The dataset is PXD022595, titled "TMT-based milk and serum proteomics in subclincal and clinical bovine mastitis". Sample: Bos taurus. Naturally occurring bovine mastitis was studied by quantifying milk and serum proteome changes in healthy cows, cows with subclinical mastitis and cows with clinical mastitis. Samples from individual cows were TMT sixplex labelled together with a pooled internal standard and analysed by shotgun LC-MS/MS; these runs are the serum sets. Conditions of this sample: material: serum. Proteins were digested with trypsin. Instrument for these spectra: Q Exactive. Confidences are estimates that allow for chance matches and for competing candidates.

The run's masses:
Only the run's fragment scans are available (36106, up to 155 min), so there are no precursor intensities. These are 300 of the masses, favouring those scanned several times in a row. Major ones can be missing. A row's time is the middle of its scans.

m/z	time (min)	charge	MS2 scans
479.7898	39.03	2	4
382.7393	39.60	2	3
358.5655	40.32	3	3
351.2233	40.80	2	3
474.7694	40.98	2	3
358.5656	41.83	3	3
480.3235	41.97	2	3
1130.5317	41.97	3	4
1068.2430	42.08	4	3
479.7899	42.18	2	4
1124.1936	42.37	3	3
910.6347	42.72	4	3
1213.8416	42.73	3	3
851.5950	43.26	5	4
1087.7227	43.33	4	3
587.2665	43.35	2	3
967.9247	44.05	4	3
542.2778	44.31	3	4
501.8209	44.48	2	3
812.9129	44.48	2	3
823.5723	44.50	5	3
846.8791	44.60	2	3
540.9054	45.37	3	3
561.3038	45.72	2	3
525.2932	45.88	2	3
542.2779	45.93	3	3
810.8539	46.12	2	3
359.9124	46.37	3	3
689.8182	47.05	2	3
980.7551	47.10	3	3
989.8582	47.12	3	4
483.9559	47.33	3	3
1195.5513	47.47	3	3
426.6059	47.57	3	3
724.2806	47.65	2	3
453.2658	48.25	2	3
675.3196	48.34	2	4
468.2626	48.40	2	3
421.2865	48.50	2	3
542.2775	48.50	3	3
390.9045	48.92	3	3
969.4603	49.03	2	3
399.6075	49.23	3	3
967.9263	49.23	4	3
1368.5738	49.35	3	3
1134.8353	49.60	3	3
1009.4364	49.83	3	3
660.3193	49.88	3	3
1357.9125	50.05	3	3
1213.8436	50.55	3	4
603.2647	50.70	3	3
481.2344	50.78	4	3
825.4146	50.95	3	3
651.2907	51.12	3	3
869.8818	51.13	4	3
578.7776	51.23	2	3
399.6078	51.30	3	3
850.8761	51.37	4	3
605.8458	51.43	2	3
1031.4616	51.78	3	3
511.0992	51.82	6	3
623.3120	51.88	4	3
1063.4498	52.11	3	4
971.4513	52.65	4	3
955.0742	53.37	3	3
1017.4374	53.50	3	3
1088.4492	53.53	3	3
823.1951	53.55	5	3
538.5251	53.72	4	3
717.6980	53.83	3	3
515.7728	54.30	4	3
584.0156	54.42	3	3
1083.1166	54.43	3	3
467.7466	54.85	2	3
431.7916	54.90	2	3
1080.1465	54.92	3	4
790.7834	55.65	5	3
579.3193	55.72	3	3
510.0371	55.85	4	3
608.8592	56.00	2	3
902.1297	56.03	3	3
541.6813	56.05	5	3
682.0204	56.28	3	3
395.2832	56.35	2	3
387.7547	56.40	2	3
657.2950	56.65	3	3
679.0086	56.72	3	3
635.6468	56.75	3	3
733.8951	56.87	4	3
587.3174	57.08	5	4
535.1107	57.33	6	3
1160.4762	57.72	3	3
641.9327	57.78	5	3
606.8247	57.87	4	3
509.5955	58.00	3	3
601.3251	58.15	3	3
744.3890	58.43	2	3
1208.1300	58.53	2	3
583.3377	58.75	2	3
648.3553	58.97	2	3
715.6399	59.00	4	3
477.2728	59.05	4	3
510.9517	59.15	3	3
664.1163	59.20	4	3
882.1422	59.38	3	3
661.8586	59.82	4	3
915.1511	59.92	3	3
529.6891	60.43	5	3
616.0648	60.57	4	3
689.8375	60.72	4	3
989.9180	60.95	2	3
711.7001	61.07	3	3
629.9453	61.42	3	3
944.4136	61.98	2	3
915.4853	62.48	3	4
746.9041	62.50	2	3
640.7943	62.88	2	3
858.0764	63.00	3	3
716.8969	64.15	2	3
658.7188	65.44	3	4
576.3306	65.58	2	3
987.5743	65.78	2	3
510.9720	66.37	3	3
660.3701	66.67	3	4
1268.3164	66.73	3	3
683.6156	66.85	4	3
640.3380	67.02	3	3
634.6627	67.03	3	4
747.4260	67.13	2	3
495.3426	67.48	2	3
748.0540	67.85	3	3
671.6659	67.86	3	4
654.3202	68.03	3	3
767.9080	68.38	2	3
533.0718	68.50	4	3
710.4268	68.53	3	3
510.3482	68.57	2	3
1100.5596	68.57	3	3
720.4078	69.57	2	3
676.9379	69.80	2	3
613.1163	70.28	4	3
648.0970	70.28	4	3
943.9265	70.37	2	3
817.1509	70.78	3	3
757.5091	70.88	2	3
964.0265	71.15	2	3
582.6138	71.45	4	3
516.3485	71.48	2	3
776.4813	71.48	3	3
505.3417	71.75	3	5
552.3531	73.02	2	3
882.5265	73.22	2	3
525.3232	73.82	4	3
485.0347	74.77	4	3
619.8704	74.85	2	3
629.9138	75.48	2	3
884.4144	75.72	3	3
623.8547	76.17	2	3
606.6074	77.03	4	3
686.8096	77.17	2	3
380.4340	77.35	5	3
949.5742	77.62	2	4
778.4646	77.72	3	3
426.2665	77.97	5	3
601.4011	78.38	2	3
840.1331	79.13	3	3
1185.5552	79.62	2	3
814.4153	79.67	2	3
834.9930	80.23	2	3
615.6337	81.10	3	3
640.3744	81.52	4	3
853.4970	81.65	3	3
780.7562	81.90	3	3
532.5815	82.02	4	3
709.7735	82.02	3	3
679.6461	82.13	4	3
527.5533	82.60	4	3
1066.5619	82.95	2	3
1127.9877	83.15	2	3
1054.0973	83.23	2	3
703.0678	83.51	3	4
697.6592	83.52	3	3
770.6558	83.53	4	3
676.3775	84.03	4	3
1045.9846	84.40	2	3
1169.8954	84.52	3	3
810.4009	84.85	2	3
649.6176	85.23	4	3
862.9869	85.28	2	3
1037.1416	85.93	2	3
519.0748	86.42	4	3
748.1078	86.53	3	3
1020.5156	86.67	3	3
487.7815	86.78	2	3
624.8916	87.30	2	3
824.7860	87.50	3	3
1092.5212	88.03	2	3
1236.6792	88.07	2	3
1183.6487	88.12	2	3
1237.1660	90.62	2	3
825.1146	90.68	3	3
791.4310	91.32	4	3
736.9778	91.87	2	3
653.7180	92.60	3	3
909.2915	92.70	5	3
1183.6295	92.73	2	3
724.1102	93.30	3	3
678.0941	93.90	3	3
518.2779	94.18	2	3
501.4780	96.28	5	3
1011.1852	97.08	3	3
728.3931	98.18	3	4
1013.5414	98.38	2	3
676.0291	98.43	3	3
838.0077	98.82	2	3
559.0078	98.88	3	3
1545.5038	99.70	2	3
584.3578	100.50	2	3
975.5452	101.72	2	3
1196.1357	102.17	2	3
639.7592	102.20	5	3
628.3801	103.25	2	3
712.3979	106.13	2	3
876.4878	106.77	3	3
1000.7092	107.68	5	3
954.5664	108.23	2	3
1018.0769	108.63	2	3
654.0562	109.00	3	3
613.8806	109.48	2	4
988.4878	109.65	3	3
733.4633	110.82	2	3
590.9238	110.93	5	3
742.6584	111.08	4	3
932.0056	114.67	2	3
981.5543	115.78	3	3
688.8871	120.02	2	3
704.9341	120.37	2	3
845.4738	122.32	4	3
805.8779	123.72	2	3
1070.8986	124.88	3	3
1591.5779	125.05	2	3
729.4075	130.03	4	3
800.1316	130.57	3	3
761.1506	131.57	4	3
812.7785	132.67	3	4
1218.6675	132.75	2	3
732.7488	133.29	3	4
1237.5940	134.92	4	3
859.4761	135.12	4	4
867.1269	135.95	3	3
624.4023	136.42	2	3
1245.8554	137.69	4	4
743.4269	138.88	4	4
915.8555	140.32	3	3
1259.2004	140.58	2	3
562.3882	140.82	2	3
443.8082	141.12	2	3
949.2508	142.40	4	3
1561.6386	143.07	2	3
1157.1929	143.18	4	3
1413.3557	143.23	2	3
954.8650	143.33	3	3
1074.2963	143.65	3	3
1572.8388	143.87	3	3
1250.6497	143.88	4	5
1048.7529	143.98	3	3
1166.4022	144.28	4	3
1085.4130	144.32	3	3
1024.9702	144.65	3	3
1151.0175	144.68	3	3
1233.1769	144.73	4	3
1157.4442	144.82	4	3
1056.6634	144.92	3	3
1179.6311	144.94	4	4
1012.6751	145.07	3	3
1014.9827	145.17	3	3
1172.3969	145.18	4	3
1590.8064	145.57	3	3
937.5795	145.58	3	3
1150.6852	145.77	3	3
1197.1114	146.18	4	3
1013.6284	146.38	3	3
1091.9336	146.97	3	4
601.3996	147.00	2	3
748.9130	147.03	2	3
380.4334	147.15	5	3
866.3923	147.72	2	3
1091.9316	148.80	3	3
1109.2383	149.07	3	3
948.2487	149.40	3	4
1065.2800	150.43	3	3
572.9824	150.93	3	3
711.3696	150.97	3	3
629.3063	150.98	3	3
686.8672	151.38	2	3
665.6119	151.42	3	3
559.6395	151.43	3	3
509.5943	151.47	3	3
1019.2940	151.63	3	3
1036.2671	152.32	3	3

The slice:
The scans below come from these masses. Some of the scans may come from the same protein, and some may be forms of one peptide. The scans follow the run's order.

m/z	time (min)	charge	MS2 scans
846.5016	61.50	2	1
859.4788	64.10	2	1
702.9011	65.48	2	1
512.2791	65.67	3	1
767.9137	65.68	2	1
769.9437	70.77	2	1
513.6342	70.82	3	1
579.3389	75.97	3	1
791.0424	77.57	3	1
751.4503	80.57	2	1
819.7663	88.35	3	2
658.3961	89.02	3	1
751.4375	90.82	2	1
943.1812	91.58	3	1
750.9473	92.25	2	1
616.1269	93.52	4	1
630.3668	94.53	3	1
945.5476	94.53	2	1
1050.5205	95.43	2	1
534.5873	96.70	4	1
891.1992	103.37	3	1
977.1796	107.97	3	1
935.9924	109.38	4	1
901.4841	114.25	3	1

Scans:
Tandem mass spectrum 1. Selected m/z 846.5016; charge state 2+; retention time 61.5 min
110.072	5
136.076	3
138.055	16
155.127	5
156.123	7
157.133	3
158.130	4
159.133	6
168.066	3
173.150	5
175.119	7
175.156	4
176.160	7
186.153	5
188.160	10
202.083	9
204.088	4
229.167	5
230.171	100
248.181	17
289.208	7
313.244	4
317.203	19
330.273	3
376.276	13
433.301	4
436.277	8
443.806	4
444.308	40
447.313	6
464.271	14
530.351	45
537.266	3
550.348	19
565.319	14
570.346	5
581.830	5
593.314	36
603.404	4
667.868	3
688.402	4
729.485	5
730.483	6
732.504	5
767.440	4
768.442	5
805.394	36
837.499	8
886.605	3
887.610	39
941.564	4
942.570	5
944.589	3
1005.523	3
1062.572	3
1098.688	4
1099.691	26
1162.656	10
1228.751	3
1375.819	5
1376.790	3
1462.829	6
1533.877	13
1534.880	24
Proposed peptide: [TMT6plex]-SFEPDK[TMT6plex]PGK[TMT6plex]
Probability correct: 99%
Explained peaks:
| m/z | ion |
|---|---|
| 376.276 | y1 |
| 433.301 | y2 |
| 530.351 | y3 |
| 887.610 | y4 |
| 444.308 | y4^2 |
| 1099.691 | y6 |
| 550.348 | y6^2 |
| 688.402 | y8^2 |
| 317.203 | b1 |
| 464.271 | b2 |
| 593.314 | b3 |
| 805.394 | b5 |
| 1162.656 | b6 |
| 581.830 | b6^2 |
| 289.208 | a1 |
| 436.277 | a2 |
| 565.319 | a3 |
| 837.499 | precursor-H2O^2 |
| 570.346 | int. PDK[TMT6plex] |
| 230.171 | tag ion |

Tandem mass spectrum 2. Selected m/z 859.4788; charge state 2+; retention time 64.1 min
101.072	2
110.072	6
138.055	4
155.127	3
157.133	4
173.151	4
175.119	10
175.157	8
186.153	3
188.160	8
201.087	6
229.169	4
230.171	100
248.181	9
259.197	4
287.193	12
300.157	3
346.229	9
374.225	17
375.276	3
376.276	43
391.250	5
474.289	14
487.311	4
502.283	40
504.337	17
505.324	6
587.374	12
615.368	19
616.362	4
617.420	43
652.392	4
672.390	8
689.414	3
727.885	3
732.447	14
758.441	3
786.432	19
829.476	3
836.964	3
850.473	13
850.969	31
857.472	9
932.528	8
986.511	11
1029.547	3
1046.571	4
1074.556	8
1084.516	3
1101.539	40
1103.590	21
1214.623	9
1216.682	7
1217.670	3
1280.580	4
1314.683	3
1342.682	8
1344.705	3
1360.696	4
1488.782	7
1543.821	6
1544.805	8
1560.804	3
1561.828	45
Proposed peptide: [TMT6plex]-GSQLGNAEDLQK[TMT6plex]
Probability correct: 99%
Explained peaks:
| m/z | ion |
|---|---|
| 376.276 | y1 |
| 504.337 | y2 |
| 617.420 | y3 |
| 732.447 | y4 |
| 932.528 | y6 |
| 1046.571 | y7 |
| 1103.590 | y8 |
| 1216.682 | y9 |
| 287.193 | b1 |
| 374.225 | b2 |
| 502.283 | b3 |
| 615.368 | b4 |
| 672.390 | b5 |
| 786.432 | b6 |
| 857.472 | b7 |
| 986.511 | b8 |
| 1101.539 | b9 |
| 1214.623 | b10 |
| 1342.682 | b11 |
| 487.311 | y2-NH3 |
| 1029.547 | y7-NH3 |
| 1084.516 | b9-NH3 |
| 259.197 | a1 |
| 346.229 | a2 |
| 474.289 | a3 |
| 587.374 | a4 |
| 758.441 | a6 |
| 829.476 | a7 |
| 1314.683 | a11 |
| 850.473 | precursor-H2O^2 |
| 850.969 | precursor-NH3^2 |
| 201.087 | int. AE |
| 101.072 | immonium Q |
| 230.171 | tag ion |

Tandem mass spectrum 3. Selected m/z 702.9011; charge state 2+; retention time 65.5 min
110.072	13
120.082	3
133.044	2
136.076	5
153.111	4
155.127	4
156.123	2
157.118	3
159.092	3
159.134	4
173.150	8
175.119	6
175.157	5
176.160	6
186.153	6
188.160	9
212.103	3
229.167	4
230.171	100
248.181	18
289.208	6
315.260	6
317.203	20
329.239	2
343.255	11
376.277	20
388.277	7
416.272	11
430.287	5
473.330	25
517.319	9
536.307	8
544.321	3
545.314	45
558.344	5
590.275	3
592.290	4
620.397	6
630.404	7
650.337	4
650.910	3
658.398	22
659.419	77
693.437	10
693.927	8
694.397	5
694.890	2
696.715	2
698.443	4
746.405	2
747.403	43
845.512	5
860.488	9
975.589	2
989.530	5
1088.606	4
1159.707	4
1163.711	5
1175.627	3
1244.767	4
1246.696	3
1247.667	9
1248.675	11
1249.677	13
Proposed peptide: [TMT6plex]-SVELPNC[Carbamidomethyl]K[TMT6plex]
Probability correct: 99%
Explained peaks:
| m/z | ion |
|---|---|
| 376.277 | y1 |
| 536.307 | y2 |
| 747.403 | y4 |
| 860.488 | y5 |
| 989.530 | y6 |
| 1088.606 | y7 |
| 317.203 | b1 |
| 416.272 | b2 |
| 545.314 | b3 |
| 658.398 | b4 |
| 289.208 | a1 |
| 388.277 | a2 |
| 517.319 | a3 |
| 630.404 | a4 |
| 133.044 | immonium C(cam) |
| 230.171 | tag ion |

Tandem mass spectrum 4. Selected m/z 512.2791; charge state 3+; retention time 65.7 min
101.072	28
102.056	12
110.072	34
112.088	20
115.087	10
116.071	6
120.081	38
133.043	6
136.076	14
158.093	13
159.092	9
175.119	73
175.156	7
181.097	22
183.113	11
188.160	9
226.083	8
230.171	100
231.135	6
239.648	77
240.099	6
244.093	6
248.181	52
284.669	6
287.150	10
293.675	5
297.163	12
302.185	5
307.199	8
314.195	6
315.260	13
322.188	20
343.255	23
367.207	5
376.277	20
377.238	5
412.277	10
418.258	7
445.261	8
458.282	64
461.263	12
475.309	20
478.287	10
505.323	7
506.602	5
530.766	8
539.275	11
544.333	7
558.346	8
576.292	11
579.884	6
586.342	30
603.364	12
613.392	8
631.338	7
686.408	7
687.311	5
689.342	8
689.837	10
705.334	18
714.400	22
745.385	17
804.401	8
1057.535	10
Proposed peptide: [TMT6plex]-LDQQVEDFRR
Probability correct: 99%
Explained peaks:
| m/z | ion |
|---|---|
| 175.119 | y1 |
| 478.287 | y3 |
| 239.648 | y3^2 |
| 297.163 | y4^2 |
| 539.275 | y8^2 |
| 343.255 | b1 |
| 458.282 | b2 |
| 586.342 | b3 |
| 714.400 | b4 |
| 1057.535 | b7 |
| 158.093 | y1-NH3 |
| 314.195 | y2-NH3 |
| 461.263 | y3-NH3 |
| 231.135 | y3-NH3^2 |
| 576.292 | y4-NH3 |
| 705.334 | y5-NH3 |
| 804.401 | y6-NH3 |
| 530.766 | y8-NH3^2 |
| 315.260 | a1 |
| 558.346 | a3 |
| 686.408 | a4 |
| 506.602 | precursor-NH3^3 |
| 244.093 | int. DQ |
| 101.072 | immonium Q |
| 102.056 | immonium E |
| 112.088 | immonium R-NH3 |
| 120.081 | immonium F |
| 230.171 | tag ion |

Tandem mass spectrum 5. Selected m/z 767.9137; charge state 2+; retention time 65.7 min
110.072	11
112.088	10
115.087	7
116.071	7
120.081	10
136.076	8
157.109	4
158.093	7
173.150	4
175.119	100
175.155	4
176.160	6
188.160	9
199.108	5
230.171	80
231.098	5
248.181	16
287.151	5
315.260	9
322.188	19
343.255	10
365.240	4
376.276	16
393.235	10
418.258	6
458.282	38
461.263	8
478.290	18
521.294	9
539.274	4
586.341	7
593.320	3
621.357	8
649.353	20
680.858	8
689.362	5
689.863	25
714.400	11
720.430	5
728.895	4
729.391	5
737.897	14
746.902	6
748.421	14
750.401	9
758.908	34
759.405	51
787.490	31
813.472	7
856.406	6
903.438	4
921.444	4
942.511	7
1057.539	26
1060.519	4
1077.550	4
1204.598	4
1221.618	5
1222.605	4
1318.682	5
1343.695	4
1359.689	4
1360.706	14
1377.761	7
Same neutral mass as scan 4, in a different charge state and at about the same time. Shared peaks include scan 4's b1, b2, b3, b4, b7, y1, y3 and y8^2.
Proposed peptide: [TMT6plex]-LDQQVEDFRR
Probability correct: 99%
Explained peaks:
| m/z | ion |
|---|---|
| 175.119 | y1 |
| 478.290 | y3 |
| 593.320 | y4 |
| 1077.550 | y8 |
| 539.274 | y8^2 |
| 343.255 | b1 |
| 458.282 | b2 |
| 586.341 | b3 |
| 714.400 | b4 |
| 813.472 | b5 |
| 942.511 | b6 |
| 1057.539 | b7 |
| 1204.598 | b8 |
| 1360.706 | b9 |
| 680.858 | b9^2 |
| 157.109 | y1-H2O |
| 158.093 | y1-NH3 |
| 461.263 | y3-NH3 |
| 1060.519 | y8-NH3 |
| 315.260 | a1 |
| 758.908 | precursor-H2O^2 |
| 759.405 | precursor-NH3^2 |
| 112.088 | immonium R-NH3 |
| 120.081 | immonium F |
| 230.171 | tag ion |

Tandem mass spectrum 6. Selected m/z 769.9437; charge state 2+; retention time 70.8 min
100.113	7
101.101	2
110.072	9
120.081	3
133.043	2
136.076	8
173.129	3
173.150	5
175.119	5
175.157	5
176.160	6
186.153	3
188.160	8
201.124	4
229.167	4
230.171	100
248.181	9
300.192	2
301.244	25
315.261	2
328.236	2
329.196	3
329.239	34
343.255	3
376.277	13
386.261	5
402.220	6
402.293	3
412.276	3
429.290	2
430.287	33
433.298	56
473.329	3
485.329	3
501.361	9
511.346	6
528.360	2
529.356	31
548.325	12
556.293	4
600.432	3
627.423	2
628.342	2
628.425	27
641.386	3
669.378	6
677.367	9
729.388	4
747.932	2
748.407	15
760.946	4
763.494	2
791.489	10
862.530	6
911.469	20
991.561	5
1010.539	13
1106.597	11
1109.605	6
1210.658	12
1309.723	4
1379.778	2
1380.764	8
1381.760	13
Proposed peptide: [TMT6plex]-VTVVYAEDGK[TMT6plex]
Probability correct: 99%
Explained peaks:
| m/z | ion |
|---|---|
| 376.277 | y1 |
| 433.298 | y2 |
| 548.325 | y3 |
| 677.367 | y4 |
| 748.407 | y5 |
| 911.469 | y6 |
| 1010.539 | y7 |
| 1109.605 | y8 |
| 1210.658 | y9 |
| 329.239 | b1 |
| 430.287 | b2 |
| 529.356 | b3 |
| 628.425 | b4 |
| 791.489 | b5 |
| 862.530 | b6 |
| 991.561 | b7 |
| 1106.597 | b8 |
| 412.276 | b2-H2O |
| 511.346 | b3-H2O |
| 301.244 | a1 |
| 402.293 | a2 |
| 501.361 | a3 |
| 600.432 | a4 |
| 763.494 | a5 |
| 760.946 | precursor-H2O^2 |
| 173.129 | int. TV-CO |
| 201.124 | int. TV |
| 300.192 | int. TVV |
| 136.076 | immonium Y |
| 230.171 | tag ion |

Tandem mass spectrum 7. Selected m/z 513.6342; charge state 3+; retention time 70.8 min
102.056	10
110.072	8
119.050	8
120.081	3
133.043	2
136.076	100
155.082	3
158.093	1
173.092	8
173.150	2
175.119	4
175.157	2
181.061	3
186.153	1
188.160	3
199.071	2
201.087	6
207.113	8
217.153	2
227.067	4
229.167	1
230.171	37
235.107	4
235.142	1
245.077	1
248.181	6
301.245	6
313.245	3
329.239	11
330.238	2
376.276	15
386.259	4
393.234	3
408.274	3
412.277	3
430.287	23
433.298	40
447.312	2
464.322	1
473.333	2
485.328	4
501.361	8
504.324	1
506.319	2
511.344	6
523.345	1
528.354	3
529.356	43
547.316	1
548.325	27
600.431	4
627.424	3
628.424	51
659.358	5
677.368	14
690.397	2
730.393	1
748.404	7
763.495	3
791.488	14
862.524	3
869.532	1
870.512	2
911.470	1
Same neutral mass as scan 6, at another charge and at about the same time. Shared peaks include that scan's b5, b6, y1, y2, y3, y4, y5 and y6.
Proposed peptide: [TMT6plex]-VTVVYAEDGK[TMT6plex]
Probability correct: 99%
Explained peaks:
| m/z | ion |
|---|---|
| 376.276 | y1 |
| 433.298 | y2 |
| 217.153 | y2^2 |
| 548.325 | y3 |
| 677.368 | y4 |
| 748.404 | y5 |
| 911.470 | y6 |
| 329.239 | b1 |
| 430.287 | b2 |
| 529.356 | b3 |
| 628.424 | b4 |
| 791.488 | b5 |
| 862.524 | b6 |
| 659.358 | y4-H2O |
| 730.393 | y5-H2O |
| 412.277 | b2-H2O |
| 511.344 | b3-H2O |
| 301.245 | a1 |
| 501.361 | a3 |
| 600.431 | a4 |
| 763.495 | a5 |
| 173.092 | int. AE-CO |
| 201.087 | int. AE |
| 207.113 | int. YA-CO |
| 227.067 | int. ED-H2O |
| 235.107 | int. YA |
| 245.077 | int. ED |
| 102.056 | immonium E |
| 136.076 | immonium Y |
| 230.171 | tag ion |

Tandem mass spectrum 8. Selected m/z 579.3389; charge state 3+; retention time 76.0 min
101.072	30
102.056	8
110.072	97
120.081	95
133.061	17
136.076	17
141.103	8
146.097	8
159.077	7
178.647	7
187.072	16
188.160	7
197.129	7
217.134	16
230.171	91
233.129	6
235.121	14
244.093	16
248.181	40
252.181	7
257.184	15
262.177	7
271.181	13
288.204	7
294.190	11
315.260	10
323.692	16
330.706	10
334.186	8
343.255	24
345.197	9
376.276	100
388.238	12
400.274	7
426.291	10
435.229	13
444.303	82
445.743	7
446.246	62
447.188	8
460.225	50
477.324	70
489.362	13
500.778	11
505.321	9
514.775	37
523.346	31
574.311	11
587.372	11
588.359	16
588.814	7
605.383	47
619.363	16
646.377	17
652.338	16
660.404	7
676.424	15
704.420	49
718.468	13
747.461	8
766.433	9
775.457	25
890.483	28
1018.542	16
Proposed peptide: [TMT6plex]-LTPYADQLQTK[TMT6plex]
Probability correct: 99%
Explained peaks:
| m/z | ion |
|---|---|
| 376.276 | y1 |
| 477.324 | y2 |
| 605.383 | y3 |
| 718.468 | y4 |
| 343.255 | b1 |
| 444.303 | b2 |
| 704.420 | b4 |
| 775.457 | b5 |
| 890.483 | b6 |
| 1018.542 | b7 |
| 587.372 | y3-H2O |
| 588.359 | y3-NH3 |
| 294.190 | y3-H2O^2 |
| 426.291 | b2-H2O |
| 523.346 | b3-H2O |
| 315.260 | a1 |
| 676.424 | a4 |
| 747.461 | a5 |
| 447.188 | int. PYAD |
| 101.072 | immonium Q |
| 136.076 | immonium Y |
| 230.171 | tag ion |

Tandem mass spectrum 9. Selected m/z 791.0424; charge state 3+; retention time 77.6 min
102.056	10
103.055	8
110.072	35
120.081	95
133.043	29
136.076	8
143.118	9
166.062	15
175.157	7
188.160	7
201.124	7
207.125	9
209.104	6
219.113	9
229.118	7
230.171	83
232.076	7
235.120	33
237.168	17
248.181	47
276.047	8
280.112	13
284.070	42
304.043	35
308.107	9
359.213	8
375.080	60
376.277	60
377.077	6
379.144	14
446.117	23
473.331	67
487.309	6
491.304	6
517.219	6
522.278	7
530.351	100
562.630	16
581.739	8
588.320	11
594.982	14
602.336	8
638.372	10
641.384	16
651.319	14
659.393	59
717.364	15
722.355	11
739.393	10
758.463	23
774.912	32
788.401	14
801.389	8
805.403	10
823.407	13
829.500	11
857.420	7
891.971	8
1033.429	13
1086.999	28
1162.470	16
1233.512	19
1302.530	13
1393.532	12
Proposed peptide: no confident match

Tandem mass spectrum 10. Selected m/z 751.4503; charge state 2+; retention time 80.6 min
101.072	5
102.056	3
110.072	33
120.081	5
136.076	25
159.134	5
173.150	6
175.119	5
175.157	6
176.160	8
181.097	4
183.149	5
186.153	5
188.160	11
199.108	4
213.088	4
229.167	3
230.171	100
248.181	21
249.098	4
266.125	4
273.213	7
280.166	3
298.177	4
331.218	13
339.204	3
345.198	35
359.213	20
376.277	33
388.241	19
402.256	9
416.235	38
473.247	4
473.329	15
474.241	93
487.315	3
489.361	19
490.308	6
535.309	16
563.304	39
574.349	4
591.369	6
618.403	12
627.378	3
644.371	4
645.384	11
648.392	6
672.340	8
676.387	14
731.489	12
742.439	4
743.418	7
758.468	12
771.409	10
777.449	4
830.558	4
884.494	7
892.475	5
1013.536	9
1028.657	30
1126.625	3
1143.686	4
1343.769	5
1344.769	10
Proposed peptide: [TMT6plex]-EDPTVLELK[TMT6plex]
Probability correct: 99%
Explained peaks:
| m/z | ion |
|---|---|
| 376.277 | y1 |
| 489.361 | y2 |
| 618.403 | y3 |
| 731.489 | y4 |
| 830.558 | y5 |
| 1028.657 | y7 |
| 1143.686 | y8 |
| 359.213 | b1 |
| 474.241 | b2 |
| 672.340 | b4 |
| 771.409 | b5 |
| 884.494 | b6 |
| 1013.536 | b7 |
| 1126.625 | b8 |
| 331.218 | a1 |
| 743.418 | a5 |
| 742.439 | precursor-H2O^2 |
| 280.166 | int. PTV-H2O |
| 298.177 | int. PTV |
| 102.056 | immonium E |
| 230.171 | tag ion |

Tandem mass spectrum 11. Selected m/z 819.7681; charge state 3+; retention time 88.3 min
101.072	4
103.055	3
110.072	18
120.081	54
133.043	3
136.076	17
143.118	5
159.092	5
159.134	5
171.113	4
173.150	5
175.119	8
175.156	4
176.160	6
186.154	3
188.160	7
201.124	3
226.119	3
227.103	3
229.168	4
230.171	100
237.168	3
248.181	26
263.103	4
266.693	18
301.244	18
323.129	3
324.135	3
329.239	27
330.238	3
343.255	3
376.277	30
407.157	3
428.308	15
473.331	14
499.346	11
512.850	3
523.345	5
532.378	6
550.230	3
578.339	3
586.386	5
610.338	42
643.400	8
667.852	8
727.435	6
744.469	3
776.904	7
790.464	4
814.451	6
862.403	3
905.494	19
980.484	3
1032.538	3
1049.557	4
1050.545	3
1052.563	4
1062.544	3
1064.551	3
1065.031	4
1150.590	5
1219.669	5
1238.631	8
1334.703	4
Proposed peptide: [TMT6plex]-VVASGFDFAN[Deamidated]GISMSPDRK[TMT6plex]
Probability correct: 99%
Explained peaks:
| m/z | ion |
|---|---|
| 376.277 | y1 |
| 532.378 | y2 |
| 266.693 | y2^2 |
| 1049.557 | y7 |
| 1219.669 | y9 |
| 610.338 | y9^2 |
| 1334.703 | y10 |
| 667.852 | y10^2 |
| 776.904 | y12^2 |
| 1065.031 | y18^2 |
| 329.239 | b1 |
| 428.308 | b2 |
| 499.346 | b3 |
| 643.400 | b5 |
| 790.464 | b6 |
| 905.494 | b7 |
| 1052.563 | b8 |
| 1238.631 | b10 |
| 727.435 | y4-NH3 |
| 1032.538 | y7-NH3 |
| 301.244 | a1 |
| 143.118 | int. VA-CO |
| 171.113 | int. VA |
| 201.124 | int. IS |
| 263.103 | int. FD |
| 407.157 | int. SGFD |
| 120.081 | immonium F |
| 230.171 | tag ion |

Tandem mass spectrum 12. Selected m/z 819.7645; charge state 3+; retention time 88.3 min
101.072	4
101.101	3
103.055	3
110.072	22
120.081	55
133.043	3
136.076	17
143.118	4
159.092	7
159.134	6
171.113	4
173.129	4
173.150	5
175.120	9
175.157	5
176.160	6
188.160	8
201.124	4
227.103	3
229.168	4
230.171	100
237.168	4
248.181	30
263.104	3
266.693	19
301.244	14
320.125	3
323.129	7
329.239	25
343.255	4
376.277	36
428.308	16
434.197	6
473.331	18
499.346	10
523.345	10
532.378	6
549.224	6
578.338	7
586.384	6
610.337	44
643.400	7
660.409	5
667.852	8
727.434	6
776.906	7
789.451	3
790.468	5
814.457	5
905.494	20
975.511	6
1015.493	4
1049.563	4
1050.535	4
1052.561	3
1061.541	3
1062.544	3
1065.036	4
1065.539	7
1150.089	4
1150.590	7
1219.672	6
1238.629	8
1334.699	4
Same precursor as scan 11 and at about the same time. Shared peaks include that scan's y2^2, y7, y9, y9^2, y10, y10^2, y12^2 and y18^2.
Proposed peptide: [TMT6plex]-VVASGFDFAN[Deamidated]GISMSPDRK[TMT6plex]
Probability correct: 99%
Explained peaks:
| m/z | ion |
|---|---|
| 376.277 | y1 |
| 532.378 | y2 |
| 266.693 | y2^2 |
| 1049.563 | y7 |
| 1219.672 | y9 |
| 610.337 | y9^2 |
| 1334.699 | y10 |
| 667.852 | y10^2 |
| 776.906 | y12^2 |
| 1015.493 | y17^2 |
| 1065.036 | y18^2 |
| 329.239 | b1 |
| 428.308 | b2 |
| 499.346 | b3 |
| 643.400 | b5 |
| 790.468 | b6 |
| 905.494 | b7 |
| 1052.561 | b8 |
| 1238.629 | b10 |
| 727.434 | y4-NH3 |
| 814.457 | y5-NH3 |
| 301.244 | a1 |
| 143.118 | int. VA-CO |
| 171.113 | int. VA |
| 173.129 | int. IS-CO |
| 201.124 | int. IS |
| 263.104 | int. FD |
| 320.125 | int. GFD |
| 120.081 | immonium F |
| 230.171 | tag ion |
| 1065.539 | y18^2 13C |

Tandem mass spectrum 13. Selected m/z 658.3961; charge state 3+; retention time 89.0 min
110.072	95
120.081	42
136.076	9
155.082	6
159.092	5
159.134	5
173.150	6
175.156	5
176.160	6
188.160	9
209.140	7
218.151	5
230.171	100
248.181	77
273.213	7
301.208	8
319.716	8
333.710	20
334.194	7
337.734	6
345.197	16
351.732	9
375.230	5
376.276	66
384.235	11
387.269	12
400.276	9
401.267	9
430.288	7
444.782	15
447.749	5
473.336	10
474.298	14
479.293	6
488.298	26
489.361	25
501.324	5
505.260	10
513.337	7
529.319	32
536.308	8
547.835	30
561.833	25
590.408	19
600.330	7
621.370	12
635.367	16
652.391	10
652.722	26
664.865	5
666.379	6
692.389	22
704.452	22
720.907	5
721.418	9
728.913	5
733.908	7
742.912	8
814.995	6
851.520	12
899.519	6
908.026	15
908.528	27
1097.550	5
Proposed peptide: [TMT6plex]-DK[TMT6plex]VSSFFNTLK[TMT6plex]
Probability correct: 99%
Explained peaks:
| m/z | ion |
|---|---|
| 376.276 | y1 |
| 489.361 | y2 |
| 590.408 | y3 |
| 704.452 | y4 |
| 851.520 | y5 |
| 814.995 | y10^2 |
| 345.197 | b1 |
| 351.732 | b2^2 |
| 401.267 | b3^2 |
| 444.782 | b4^2 |
| 488.298 | b5^2 |
| 561.833 | b6^2 |
| 635.367 | b7^2 |
| 692.389 | b8^2 |
| 742.912 | b9^2 |
| 479.293 | b5-H2O^2 |
| 733.908 | b9-H2O^2 |
| 652.391 | precursor-H2O^3 |
| 652.722 | precursor-NH3^3 |
| 120.081 | immonium F |
| 230.171 | tag ion |

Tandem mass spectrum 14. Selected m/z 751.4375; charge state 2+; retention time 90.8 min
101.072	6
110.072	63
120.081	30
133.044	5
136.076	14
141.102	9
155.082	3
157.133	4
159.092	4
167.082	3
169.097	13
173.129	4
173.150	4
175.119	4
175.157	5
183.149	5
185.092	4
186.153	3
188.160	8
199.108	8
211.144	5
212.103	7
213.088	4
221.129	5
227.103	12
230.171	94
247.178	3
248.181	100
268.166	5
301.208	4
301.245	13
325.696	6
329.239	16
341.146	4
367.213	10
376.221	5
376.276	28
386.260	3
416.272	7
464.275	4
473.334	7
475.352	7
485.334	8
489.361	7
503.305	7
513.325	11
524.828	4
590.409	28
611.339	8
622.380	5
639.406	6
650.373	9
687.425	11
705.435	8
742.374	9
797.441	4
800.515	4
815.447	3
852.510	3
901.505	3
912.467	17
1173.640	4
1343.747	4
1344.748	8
Relative to scan 13, this peptide measures about 471.31 Da lighter. Recurring here: scan 13's y1, y2 and y3.
Proposed peptide: [TMT6plex]-VSSFFN[Deamidated]TLK[TMT6plex]
Probability correct: 99%
Explained peaks:
| m/z | ion |
|---|---|
| 376.276 | y1 |
| 489.361 | y2 |
| 590.409 | y3 |
| 705.435 | y4 |
| 852.510 | y5 |
| 1173.640 | y8 |
| 329.239 | b1 |
| 416.272 | b2 |
| 503.305 | b3 |
| 650.373 | b4 |
| 797.441 | b5 |
| 912.467 | b6 |
| 687.425 | y4-H2O |
| 301.245 | a1 |
| 622.380 | a4 |
| 120.081 | immonium F |
| 230.171 | tag ion |

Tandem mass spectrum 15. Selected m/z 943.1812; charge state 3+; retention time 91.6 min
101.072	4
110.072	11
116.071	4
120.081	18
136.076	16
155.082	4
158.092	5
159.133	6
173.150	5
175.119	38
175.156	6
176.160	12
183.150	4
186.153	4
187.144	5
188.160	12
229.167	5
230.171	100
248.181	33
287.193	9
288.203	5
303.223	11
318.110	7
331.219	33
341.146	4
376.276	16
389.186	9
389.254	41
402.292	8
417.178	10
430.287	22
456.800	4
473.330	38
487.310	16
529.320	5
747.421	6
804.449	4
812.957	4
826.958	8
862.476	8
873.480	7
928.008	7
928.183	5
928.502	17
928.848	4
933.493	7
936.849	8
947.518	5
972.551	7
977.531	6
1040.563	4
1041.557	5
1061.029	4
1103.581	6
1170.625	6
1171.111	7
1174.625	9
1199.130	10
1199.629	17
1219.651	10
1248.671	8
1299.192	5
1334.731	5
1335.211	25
Proposed peptide: [TMT6plex]-TVGPYGETFNK[TMT6plex]AMVQQLDTLR with an M+1 precursor
Probability correct: 99%
Explained peaks:
| m/z | ion |
|---|---|
| 175.119 | y1 |
| 288.203 | y2 |
| 389.254 | y3 |
| 873.480 | y7 |
| 972.551 | y8 |
| 1103.581 | y9 |
| 1174.625 | y10 |
| 947.518 | y14^2 |
| 1040.563 | y16^2 |
| 1170.625 | y18^2 |
| 1199.130 | y19^2 |
| 1248.671 | y20^2 |
| 331.219 | b1 |
| 430.287 | b2 |
| 487.310 | b3 |
| 747.421 | b5 |
| 804.449 | b6 |
| 933.493 | b7 |
| 826.958 | b11^2 |
| 862.476 | b12^2 |
| 928.008 | b13^2 |
| 977.531 | b14^2 |
| 1041.557 | b15^2 |
| 1219.651 | b18^2 |
| 158.092 | y1-NH3 |
| 303.223 | a1 |
| 402.292 | a2 |
| 936.849 | precursor-H2O^3 |
| 155.082 | int. GP |
| 101.072 | immonium Q |
| 120.081 | immonium F |
| 136.076 | immonium Y |
| 230.171 | tag ion |
| 928.502 | b13^2 13C |
| 1199.629 | y19^2 13C |

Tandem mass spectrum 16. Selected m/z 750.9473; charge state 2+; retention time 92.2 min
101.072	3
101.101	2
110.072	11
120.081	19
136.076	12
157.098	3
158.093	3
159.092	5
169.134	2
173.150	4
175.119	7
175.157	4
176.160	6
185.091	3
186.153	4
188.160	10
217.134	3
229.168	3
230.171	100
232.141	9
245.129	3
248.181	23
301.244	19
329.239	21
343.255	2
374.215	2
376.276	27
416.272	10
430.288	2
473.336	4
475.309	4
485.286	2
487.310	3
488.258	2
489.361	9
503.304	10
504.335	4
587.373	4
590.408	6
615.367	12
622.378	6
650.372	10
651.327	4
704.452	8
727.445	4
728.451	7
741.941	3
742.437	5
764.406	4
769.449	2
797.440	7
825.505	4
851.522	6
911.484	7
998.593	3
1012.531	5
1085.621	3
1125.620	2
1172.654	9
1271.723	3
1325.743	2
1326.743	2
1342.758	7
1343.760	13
Compared with scan 14, the neutral mass is about 0.98 Da lighter. The peaks in common include scan 14's b1, b2, b3, b4, b5, y1, y2 and y3. Shifted by that mass: scan 14's b6 to 911.484, y4 to 704.452, y5 to 851.522, y8 to 1172.654.
Proposed peptide: [TMT6plex]-VSSFFNTLK[TMT6plex]
Probability correct: 99%
Explained peaks:
| m/z | ion |
|---|---|
| 376.276 | y1 |
| 489.361 | y2 |
| 590.408 | y3 |
| 704.452 | y4 |
| 851.522 | y5 |
| 998.593 | y6 |
| 1085.621 | y7 |
| 1172.654 | y8 |
| 329.239 | b1 |
| 416.272 | b2 |
| 503.304 | b3 |
| 650.372 | b4 |
| 797.440 | b5 |
| 911.484 | b6 |
| 1012.531 | b7 |
| 1125.620 | b8 |
| 301.244 | a1 |
| 475.309 | a3 |
| 622.378 | a4 |
| 769.449 | a5 |
| 741.941 | precursor-H2O^2 |
| 742.437 | precursor-NH3^2 |
| 120.081 | immonium F |
| 230.171 | tag ion |

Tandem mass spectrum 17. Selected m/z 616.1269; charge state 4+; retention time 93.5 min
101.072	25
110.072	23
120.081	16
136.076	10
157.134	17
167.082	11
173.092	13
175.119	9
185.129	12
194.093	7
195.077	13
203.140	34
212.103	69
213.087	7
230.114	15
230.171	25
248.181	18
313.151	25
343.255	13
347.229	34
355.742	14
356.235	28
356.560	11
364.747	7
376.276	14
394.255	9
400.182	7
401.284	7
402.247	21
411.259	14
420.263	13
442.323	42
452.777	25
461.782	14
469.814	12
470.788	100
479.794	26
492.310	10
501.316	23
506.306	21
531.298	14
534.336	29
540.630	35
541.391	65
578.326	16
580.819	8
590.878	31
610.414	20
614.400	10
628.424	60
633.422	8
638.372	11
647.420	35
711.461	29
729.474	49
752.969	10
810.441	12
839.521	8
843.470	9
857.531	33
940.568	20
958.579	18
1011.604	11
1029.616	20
Proposed peptide: [TMT6plex]-TIK[TMT6plex]HELLPNLNDLVAVGR with an M+1 precursor
Probability correct: 98%
Explained peaks:
| m/z | ion |
|---|---|
| 175.119 | y1 |
| 402.247 | y4 |
| 501.316 | y5 |
| 614.400 | y6 |
| 843.470 | y8 |
| 401.284 | b3^2 |
| 469.814 | b4^2 |
| 534.336 | b5^2 |
| 356.560 | b5^3 |
| 590.878 | b6^2 |
| 394.255 | b6^3 |
| 647.420 | b7^2 |
| 752.969 | b9^2 |
| 857.531 | b11-H2O^2 |
| 110.072 | immonium H |
| 230.171 | tag ion |

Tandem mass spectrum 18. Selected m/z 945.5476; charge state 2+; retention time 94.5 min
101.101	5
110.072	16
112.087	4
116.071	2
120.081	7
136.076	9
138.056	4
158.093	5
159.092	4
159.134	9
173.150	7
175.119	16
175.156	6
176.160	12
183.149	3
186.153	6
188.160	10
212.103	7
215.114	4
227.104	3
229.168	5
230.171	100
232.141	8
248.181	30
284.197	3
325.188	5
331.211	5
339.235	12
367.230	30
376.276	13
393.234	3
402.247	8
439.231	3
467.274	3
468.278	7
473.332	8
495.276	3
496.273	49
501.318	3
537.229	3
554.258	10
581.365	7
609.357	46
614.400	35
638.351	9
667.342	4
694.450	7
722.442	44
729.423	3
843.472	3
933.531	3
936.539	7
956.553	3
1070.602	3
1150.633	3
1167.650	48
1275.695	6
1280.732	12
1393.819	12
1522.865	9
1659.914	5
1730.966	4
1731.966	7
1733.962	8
Proposed peptide: [TMT6plex]-HELLPNLNDLVAVGR with an M+1 precursor
Probability correct: 99%
Explained peaks:
| m/z | ion |
|---|---|
| 175.119 | y1 |
| 232.141 | y2 |
| 331.211 | y3 |
| 402.247 | y4 |
| 501.318 | y5 |
| 614.400 | y6 |
| 729.423 | y7 |
| 843.472 | y8 |
| 956.553 | y9 |
| 1070.602 | y10 |
| 1167.650 | y11 |
| 1280.732 | y12 |
| 1393.819 | y13 |
| 1522.865 | y14 |
| 367.230 | b1 |
| 496.273 | b2 |
| 609.357 | b3 |
| 722.442 | b4 |
| 933.531 | b6 |
| 1275.695 | b9 |
| 638.351 | b9^2 |
| 158.093 | y1-NH3 |
| 215.114 | y2-NH3 |
| 1150.633 | y11-NH3 |
| 339.235 | a1 |
| 468.278 | a2 |
| 581.365 | a3 |
| 694.450 | a4 |
| 936.539 | precursor-NH3^2 |
| 212.103 | int. PN |
| 284.197 | int. LVA |
| 325.188 | int. LPN |
| 439.231 | int. PNLN |
| 554.258 | int. PNLND |
| 667.342 | int. PNLNDL |
| 110.072 | immonium H |
| 112.087 | immonium R-NH3 |
| 230.171 | tag ion |

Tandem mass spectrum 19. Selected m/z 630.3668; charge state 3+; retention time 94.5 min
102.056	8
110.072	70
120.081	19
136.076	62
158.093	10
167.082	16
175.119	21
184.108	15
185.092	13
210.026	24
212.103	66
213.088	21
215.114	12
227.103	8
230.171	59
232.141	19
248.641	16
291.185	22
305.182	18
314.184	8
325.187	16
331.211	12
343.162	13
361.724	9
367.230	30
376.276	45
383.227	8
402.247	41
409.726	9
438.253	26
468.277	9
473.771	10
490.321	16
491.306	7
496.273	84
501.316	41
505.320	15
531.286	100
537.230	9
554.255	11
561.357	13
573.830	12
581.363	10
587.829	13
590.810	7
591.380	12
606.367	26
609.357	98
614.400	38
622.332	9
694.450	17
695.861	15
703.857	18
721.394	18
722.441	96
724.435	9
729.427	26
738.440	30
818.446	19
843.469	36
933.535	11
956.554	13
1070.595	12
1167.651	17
Proposed peptide: [TMT6plex]-HELLPNLNDLVAVGR
Probability correct: 99%
Explained peaks:
| m/z | ion |
|---|---|
| 175.119 | y1 |
| 232.141 | y2 |
| 331.211 | y3 |
| 402.247 | y4 |
| 501.316 | y5 |
| 614.400 | y6 |
| 729.427 | y7 |
| 843.469 | y8 |
| 956.554 | y9 |
| 1070.595 | y10 |
| 1167.651 | y11 |
| 367.230 | b1 |
| 496.273 | b2 |
| 248.641 | b2^2 |
| 609.357 | b3 |
| 305.182 | b3^2 |
| 722.441 | b4 |
| 361.724 | b4^2 |
| 933.535 | b6 |
| 158.093 | y1-NH3 |
| 215.114 | y2-NH3 |
| 314.184 | y3-NH3 |
| 468.277 | a2 |
| 581.363 | a3 |
| 694.450 | a4 |
| 184.108 | int. PN-CO |
| 212.103 | int. PN |
| 325.187 | int. LPN |
| 343.162 | int. LND |
| 554.255 | int. PNLND |
| 102.056 | immonium E |
| 110.072 | immonium H |
| 230.171 | tag ion |

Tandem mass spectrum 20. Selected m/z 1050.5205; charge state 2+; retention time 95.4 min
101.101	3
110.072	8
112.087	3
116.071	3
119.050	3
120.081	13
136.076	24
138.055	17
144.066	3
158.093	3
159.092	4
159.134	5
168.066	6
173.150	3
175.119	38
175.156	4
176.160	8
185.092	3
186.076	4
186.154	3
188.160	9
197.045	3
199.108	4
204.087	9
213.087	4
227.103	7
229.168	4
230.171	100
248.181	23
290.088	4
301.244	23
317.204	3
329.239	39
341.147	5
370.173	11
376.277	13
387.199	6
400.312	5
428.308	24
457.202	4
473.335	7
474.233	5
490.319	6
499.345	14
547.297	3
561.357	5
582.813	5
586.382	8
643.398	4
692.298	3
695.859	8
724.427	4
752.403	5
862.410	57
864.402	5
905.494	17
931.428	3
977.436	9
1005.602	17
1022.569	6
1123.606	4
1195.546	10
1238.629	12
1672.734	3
Against scan 12, this peptide measures about 357.25 Da lighter. Recurring here: scan 12's b1, b2, b3, b5, b7 and b10. Shifted by that mass: scan 12's y9 to 862.410 (y8 here), y10 to 977.436 (y9 here).
Proposed peptide: [TMT6plex]-VVASGFDFAN[Deamidated]GISMSPDR
Probability correct: 99%
Explained peaks:
| m/z | ion |
|---|---|
| 175.119 | y1 |
| 387.199 | y3 |
| 474.233 | y4 |
| 692.298 | y6 |
| 862.410 | y8 |
| 977.436 | y9 |
| 1195.546 | y11 |
| 1672.734 | y16 |
| 329.239 | b1 |
| 428.308 | b2 |
| 499.345 | b3 |
| 586.382 | b4 |
| 643.398 | b5 |
| 905.494 | b7 |
| 1123.606 | b9 |
| 1238.629 | b10 |
| 158.093 | y1-NH3 |
| 370.173 | y3-NH3 |
| 457.202 | y4-NH3 |
| 301.244 | a1 |
| 400.312 | a2 |
| 185.092 | int. SP |
| 213.087 | int. PD |
| 112.087 | immonium R-NH3 |
| 120.081 | immonium F |
| 230.171 | tag ion |

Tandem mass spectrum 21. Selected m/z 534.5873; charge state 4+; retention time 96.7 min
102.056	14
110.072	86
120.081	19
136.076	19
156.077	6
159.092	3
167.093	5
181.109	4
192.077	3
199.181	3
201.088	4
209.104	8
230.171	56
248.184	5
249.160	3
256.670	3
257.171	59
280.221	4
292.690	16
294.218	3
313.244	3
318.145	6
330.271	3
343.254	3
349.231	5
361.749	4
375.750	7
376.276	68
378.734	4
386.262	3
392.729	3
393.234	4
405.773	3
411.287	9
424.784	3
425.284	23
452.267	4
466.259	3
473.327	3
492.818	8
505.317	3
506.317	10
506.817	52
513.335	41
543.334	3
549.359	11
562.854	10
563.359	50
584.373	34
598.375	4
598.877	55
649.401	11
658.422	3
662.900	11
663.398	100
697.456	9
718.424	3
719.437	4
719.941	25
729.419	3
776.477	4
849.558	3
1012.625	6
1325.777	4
Proposed peptide: [TMT6plex]-K[TMT6plex]YVYIAELLAHK[TMT6plex]
Probability correct: 99%
Explained peaks:
| m/z | ion |
|---|---|
| 376.276 | y1 |
| 513.335 | y2 |
| 257.171 | y2^2 |
| 584.373 | y3 |
| 292.690 | y3^2 |
| 697.456 | y4 |
| 349.231 | y4^2 |
| 405.773 | y5^2 |
| 294.218 | b1^2 |
| 375.750 | b2^2 |
| 849.558 | b3 |
| 425.284 | b3^2 |
| 1012.625 | b4 |
| 506.817 | b4^2 |
| 563.359 | b5^2 |
| 598.877 | b6^2 |
| 1325.777 | b7 |
| 663.398 | b7^2 |
| 719.941 | b8^2 |
| 776.477 | b9^2 |
| 181.109 | int. AH-CO |
| 201.088 | int. AE |
| 209.104 | int. AH |
| 102.056 | immonium E |
| 110.072 | immonium H |
| 136.076 | immonium Y |
| 230.171 | tag ion |

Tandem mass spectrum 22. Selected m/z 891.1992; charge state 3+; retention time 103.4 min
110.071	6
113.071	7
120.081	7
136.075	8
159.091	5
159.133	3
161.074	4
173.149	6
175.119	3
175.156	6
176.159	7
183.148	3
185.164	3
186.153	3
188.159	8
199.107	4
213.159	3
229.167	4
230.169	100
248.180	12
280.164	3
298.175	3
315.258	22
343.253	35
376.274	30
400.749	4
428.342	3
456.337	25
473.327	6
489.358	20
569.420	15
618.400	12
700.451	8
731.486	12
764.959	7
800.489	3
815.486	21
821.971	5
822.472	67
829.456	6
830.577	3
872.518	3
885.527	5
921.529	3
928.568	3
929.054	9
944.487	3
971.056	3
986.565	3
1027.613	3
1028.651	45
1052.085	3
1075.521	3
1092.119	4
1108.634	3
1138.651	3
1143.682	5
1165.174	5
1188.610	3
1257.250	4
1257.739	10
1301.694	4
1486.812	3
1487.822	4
Compared with scan 10, the neutral mass is about 1169.69 Da heavier. Recurring here: that scan's y1, y2, y3, y4, y7 and y8.
Proposed peptide: [TMT6plex]-ILLMDLNK[TMT6plex]EDPTVLELK[TMT6plex]
Probability correct: 99%
Explained peaks:
| m/z | ion |
|---|---|
| 376.274 | y1 |
| 489.358 | y2 |
| 618.400 | y3 |
| 731.486 | y4 |
| 1028.651 | y7 |
| 1143.682 | y8 |
| 872.518 | y11^2 |
| 929.054 | y12^2 |
| 986.565 | y13^2 |
| 1052.085 | y14^2 |
| 1108.634 | y15^2 |
| 1165.174 | y16^2 |
| 343.253 | b1 |
| 456.337 | b2 |
| 569.420 | b3 |
| 815.486 | b5 |
| 928.568 | b6 |
| 764.959 | b9^2 |
| 822.472 | b10^2 |
| 921.529 | b12^2 |
| 971.056 | b13^2 |
| 1092.119 | b15^2 |
| 315.258 | a1 |
| 428.342 | a2 |
| 885.527 | precursor-NH3^3 |
| 185.164 | int. VL-CO |
| 199.107 | int. PT |
| 213.159 | int. VL |
| 280.164 | int. PTV-H2O |
| 298.175 | int. PTV |
| 230.169 | tag ion |

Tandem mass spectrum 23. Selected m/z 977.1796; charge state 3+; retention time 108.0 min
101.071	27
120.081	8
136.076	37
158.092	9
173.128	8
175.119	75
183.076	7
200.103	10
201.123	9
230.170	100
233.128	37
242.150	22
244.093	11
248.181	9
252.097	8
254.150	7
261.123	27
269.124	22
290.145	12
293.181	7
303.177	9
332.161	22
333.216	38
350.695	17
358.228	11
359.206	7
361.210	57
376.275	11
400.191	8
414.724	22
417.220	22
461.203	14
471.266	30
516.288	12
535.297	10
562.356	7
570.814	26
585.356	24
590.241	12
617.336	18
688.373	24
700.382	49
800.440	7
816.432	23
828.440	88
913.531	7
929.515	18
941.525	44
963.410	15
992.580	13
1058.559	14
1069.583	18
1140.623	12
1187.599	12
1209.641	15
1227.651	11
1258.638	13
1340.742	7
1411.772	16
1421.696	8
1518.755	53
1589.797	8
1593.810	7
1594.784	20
Proposed peptide: [TMT6plex]-QNLDQLQASLAPYAEELQATVNQR
Probability correct: 99%
Explained peaks:
| m/z | ion |
|---|---|
| 175.119 | y1 |
| 303.177 | y2 |
| 417.220 | y3 |
| 516.288 | y4 |
| 617.336 | y5 |
| 688.373 | y6 |
| 816.432 | y7 |
| 929.515 | y8 |
| 1058.559 | y9 |
| 1187.599 | y10 |
| 1258.638 | y11 |
| 1421.696 | y12 |
| 1518.755 | y13 |
| 1589.797 | y14 |
| 358.228 | b1 |
| 585.356 | b3 |
| 700.382 | b4 |
| 828.440 | b5 |
| 941.525 | b6 |
| 1069.583 | b7 |
| 1140.623 | b8 |
| 1227.651 | b9 |
| 1340.742 | b10 |
| 1411.772 | b11 |
| 158.092 | y1-NH3 |
| 400.191 | y3-NH3 |
| 1209.641 | b9-H2O |
| 913.531 | a6 |
| 173.128 | int. SL-CO |
| 200.103 | int. QA |
| 201.123 | int. SL |
| 233.128 | int. PY-CO |
| 242.150 | int. QL |
| 244.093 | int. DQ |
| 261.123 | int. PY |
| 332.161 | int. APY |
| 461.203 | int. PYAE |
| 590.241 | int. PYAEE |
| 101.071 | immonium Q |
| 136.076 | immonium Y |
| 230.170 | tag ion |

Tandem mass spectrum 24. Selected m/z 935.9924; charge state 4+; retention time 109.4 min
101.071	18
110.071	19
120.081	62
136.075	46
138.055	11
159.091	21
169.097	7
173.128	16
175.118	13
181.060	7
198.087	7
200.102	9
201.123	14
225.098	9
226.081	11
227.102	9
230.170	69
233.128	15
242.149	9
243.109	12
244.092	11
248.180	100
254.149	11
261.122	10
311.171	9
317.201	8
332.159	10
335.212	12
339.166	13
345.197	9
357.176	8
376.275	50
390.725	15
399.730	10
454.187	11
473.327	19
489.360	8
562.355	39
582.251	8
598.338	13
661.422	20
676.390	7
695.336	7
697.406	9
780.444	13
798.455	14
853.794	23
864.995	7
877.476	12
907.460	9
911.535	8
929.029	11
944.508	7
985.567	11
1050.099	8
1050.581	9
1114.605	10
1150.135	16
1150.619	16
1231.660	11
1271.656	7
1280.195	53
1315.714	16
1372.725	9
Proposed peptide: QNLDQLQASLAPYAEELQATVNQRVEELK[TMT6plex]GR
Probability correct: 90%
Explained peaks:
| m/z | ion |
|---|---|
| 175.118 | y1 |
| 864.995 | y13^2 |
| 929.029 | y14^2 |
| 985.567 | y15^2 |
| 1050.099 | y16^2 |
| 1114.605 | y17^2 |
| 1150.135 | y18^2 |
| 1231.660 | y19^2 |
| 1280.195 | y20^2 |
| 853.794 | y20^3 |
| 1315.714 | y21^2 |
| 877.476 | y21^3 |
| 243.109 | b2 |
| 1271.656 | y20-NH3^2 |
| 225.098 | b2-H2O |
| 226.081 | b2-NH3 |
| 339.166 | b3-NH3 |
| 454.187 | b4-NH3 |
| 582.251 | b5-NH3 |
| 695.336 | b6-NH3 |
| 101.071 | a1 |
| 332.159 | int. APY |
| 357.176 | int. LDQ |
| 136.075 | immonium Y |
| 230.170 | tag ion |

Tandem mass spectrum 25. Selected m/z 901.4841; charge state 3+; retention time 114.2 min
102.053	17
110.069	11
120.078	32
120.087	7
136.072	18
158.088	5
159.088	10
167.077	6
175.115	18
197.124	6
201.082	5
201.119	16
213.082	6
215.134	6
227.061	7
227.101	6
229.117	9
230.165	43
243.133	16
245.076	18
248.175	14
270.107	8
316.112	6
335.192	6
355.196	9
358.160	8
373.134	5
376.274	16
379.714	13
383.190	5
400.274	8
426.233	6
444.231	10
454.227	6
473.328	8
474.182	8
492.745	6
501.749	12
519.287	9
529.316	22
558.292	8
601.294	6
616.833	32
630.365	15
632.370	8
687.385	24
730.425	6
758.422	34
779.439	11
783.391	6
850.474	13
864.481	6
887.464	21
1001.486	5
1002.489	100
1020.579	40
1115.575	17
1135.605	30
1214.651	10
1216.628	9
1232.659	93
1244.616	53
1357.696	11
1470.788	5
Proposed peptide: [TMT6plex]-GIETGAEDLEILPN[Deamidated]GLAFISSGLR
Probability correct: 90%
Explained peaks:
| m/z | ion |
|---|---|
| 519.287 | y5 |
| 632.370 | y6 |
| 779.439 | y7 |
| 850.474 | y8 |
| 1020.579 | y10 |
| 1135.605 | y11 |
| 1232.659 | y12 |
| 616.833 | y12^2 |
| 400.274 | b2 |
| 529.316 | b3 |
| 630.365 | b4 |
| 687.385 | b5 |
| 758.422 | b6 |
| 887.464 | b7 |
| 1002.489 | b8 |
| 1115.575 | b9 |
| 1244.616 | b10 |
| 1357.696 | b11 |
| 1470.788 | b12 |
| 1214.651 | y12-H2O |
| 730.425 | a6 |
| 1216.628 | a10 |
| 229.117 | int. DL |
| 243.133 | int. IE |
| 245.076 | int. ED |
| 270.107 | int. PN[Deamidated]G |
| 316.112 | int. AED |
| 358.160 | int. EDL |
| 373.134 | int. GAED |
| 383.190 | int. LPN[Deamidated]G |
| 454.227 | int. PN[Deamidated]GLA |
| 601.294 | int. PN[Deamidated]GLAF |

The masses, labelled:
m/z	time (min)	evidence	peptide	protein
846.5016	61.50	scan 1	[TMT6plex]-SFEPDK[TMT6plex]PGK[TMT6plex]	PON1
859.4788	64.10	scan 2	[TMT6plex]-GSQLGNAEDLQK[TMT6plex]	APOA4
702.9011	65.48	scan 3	[TMT6plex]-SVELPNC[Carbamidomethyl]K[TMT6plex]	PON1
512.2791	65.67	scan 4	[TMT6plex]-LDQQVEDFRR	APOA4
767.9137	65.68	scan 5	[TMT6plex]-LDQQVEDFRR	APOA4
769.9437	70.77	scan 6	[TMT6plex]-VTVVYAEDGK[TMT6plex]	PON1
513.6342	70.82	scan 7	[TMT6plex]-VTVVYAEDGK[TMT6plex]	PON1
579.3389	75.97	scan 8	[TMT6plex]-LTPYADQLQTK[TMT6plex]	APOA4
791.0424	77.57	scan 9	unknown	-
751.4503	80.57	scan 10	[TMT6plex]-EDPTVLELK[TMT6plex]	PON1
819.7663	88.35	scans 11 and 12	[TMT6plex]-VVASGFDFAN[Deamidated]GISMSPDRK[TMT6plex]	PON1
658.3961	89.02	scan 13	[TMT6plex]-DK[TMT6plex]VSSFFNTLK[TMT6plex]	APOA4
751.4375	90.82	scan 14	[TMT6plex]-VSSFFN[Deamidated]TLK[TMT6plex]	APOA4
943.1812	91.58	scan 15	[TMT6plex]-TVGPYGETFNK[TMT6plex]AMVQQLDTLR with an M+1 precursor	APOA4
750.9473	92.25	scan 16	[TMT6plex]-VSSFFNTLK[TMT6plex]	APOA4
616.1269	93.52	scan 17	[TMT6plex]-TIK[TMT6plex]HELLPNLNDLVAVGR with an M+1 precursor	PON1
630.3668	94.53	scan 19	[TMT6plex]-HELLPNLNDLVAVGR	PON1
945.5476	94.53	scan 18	[TMT6plex]-HELLPNLNDLVAVGR with an M+1 precursor	PON1
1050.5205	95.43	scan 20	[TMT6plex]-VVASGFDFAN[Deamidated]GISMSPDR	PON1
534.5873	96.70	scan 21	[TMT6plex]-K[TMT6plex]YVYIAELLAHK[TMT6plex]	PON1
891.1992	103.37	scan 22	[TMT6plex]-ILLMDLNK[TMT6plex]EDPTVLELK[TMT6plex]	PON1
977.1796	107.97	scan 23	[TMT6plex]-QNLDQLQASLAPYAEELQATVNQR	APOA4
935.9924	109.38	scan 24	QNLDQLQASLAPYAEELQATVNQRVEELK[TMT6plex]GR	APOA4
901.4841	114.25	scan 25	[TMT6plex]-GIETGAEDLEILPN[Deamidated]GLAFISSGLR	PON1

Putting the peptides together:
- Scans 1, 3, 6, 7, 10, 11, 12, 17, 18, 19, 20, 21, 22 and 25: 11 peptides of Paraoxonase (PON1, Q2KIW1). These scans cover residues 36-43, 47-70, 76-101, 158-175, 215-244 and 317-326 of its 355 residues.
- Scans 2, 4, 5, 8, 13, 14, 15, 16, 23 and 24: 8 peptides of Apolipoprotein A-IV (APOA4, Q32PJ2). These scans cover residues 170-211, 276-287, 296-326 and 349-359 of its 380 residues.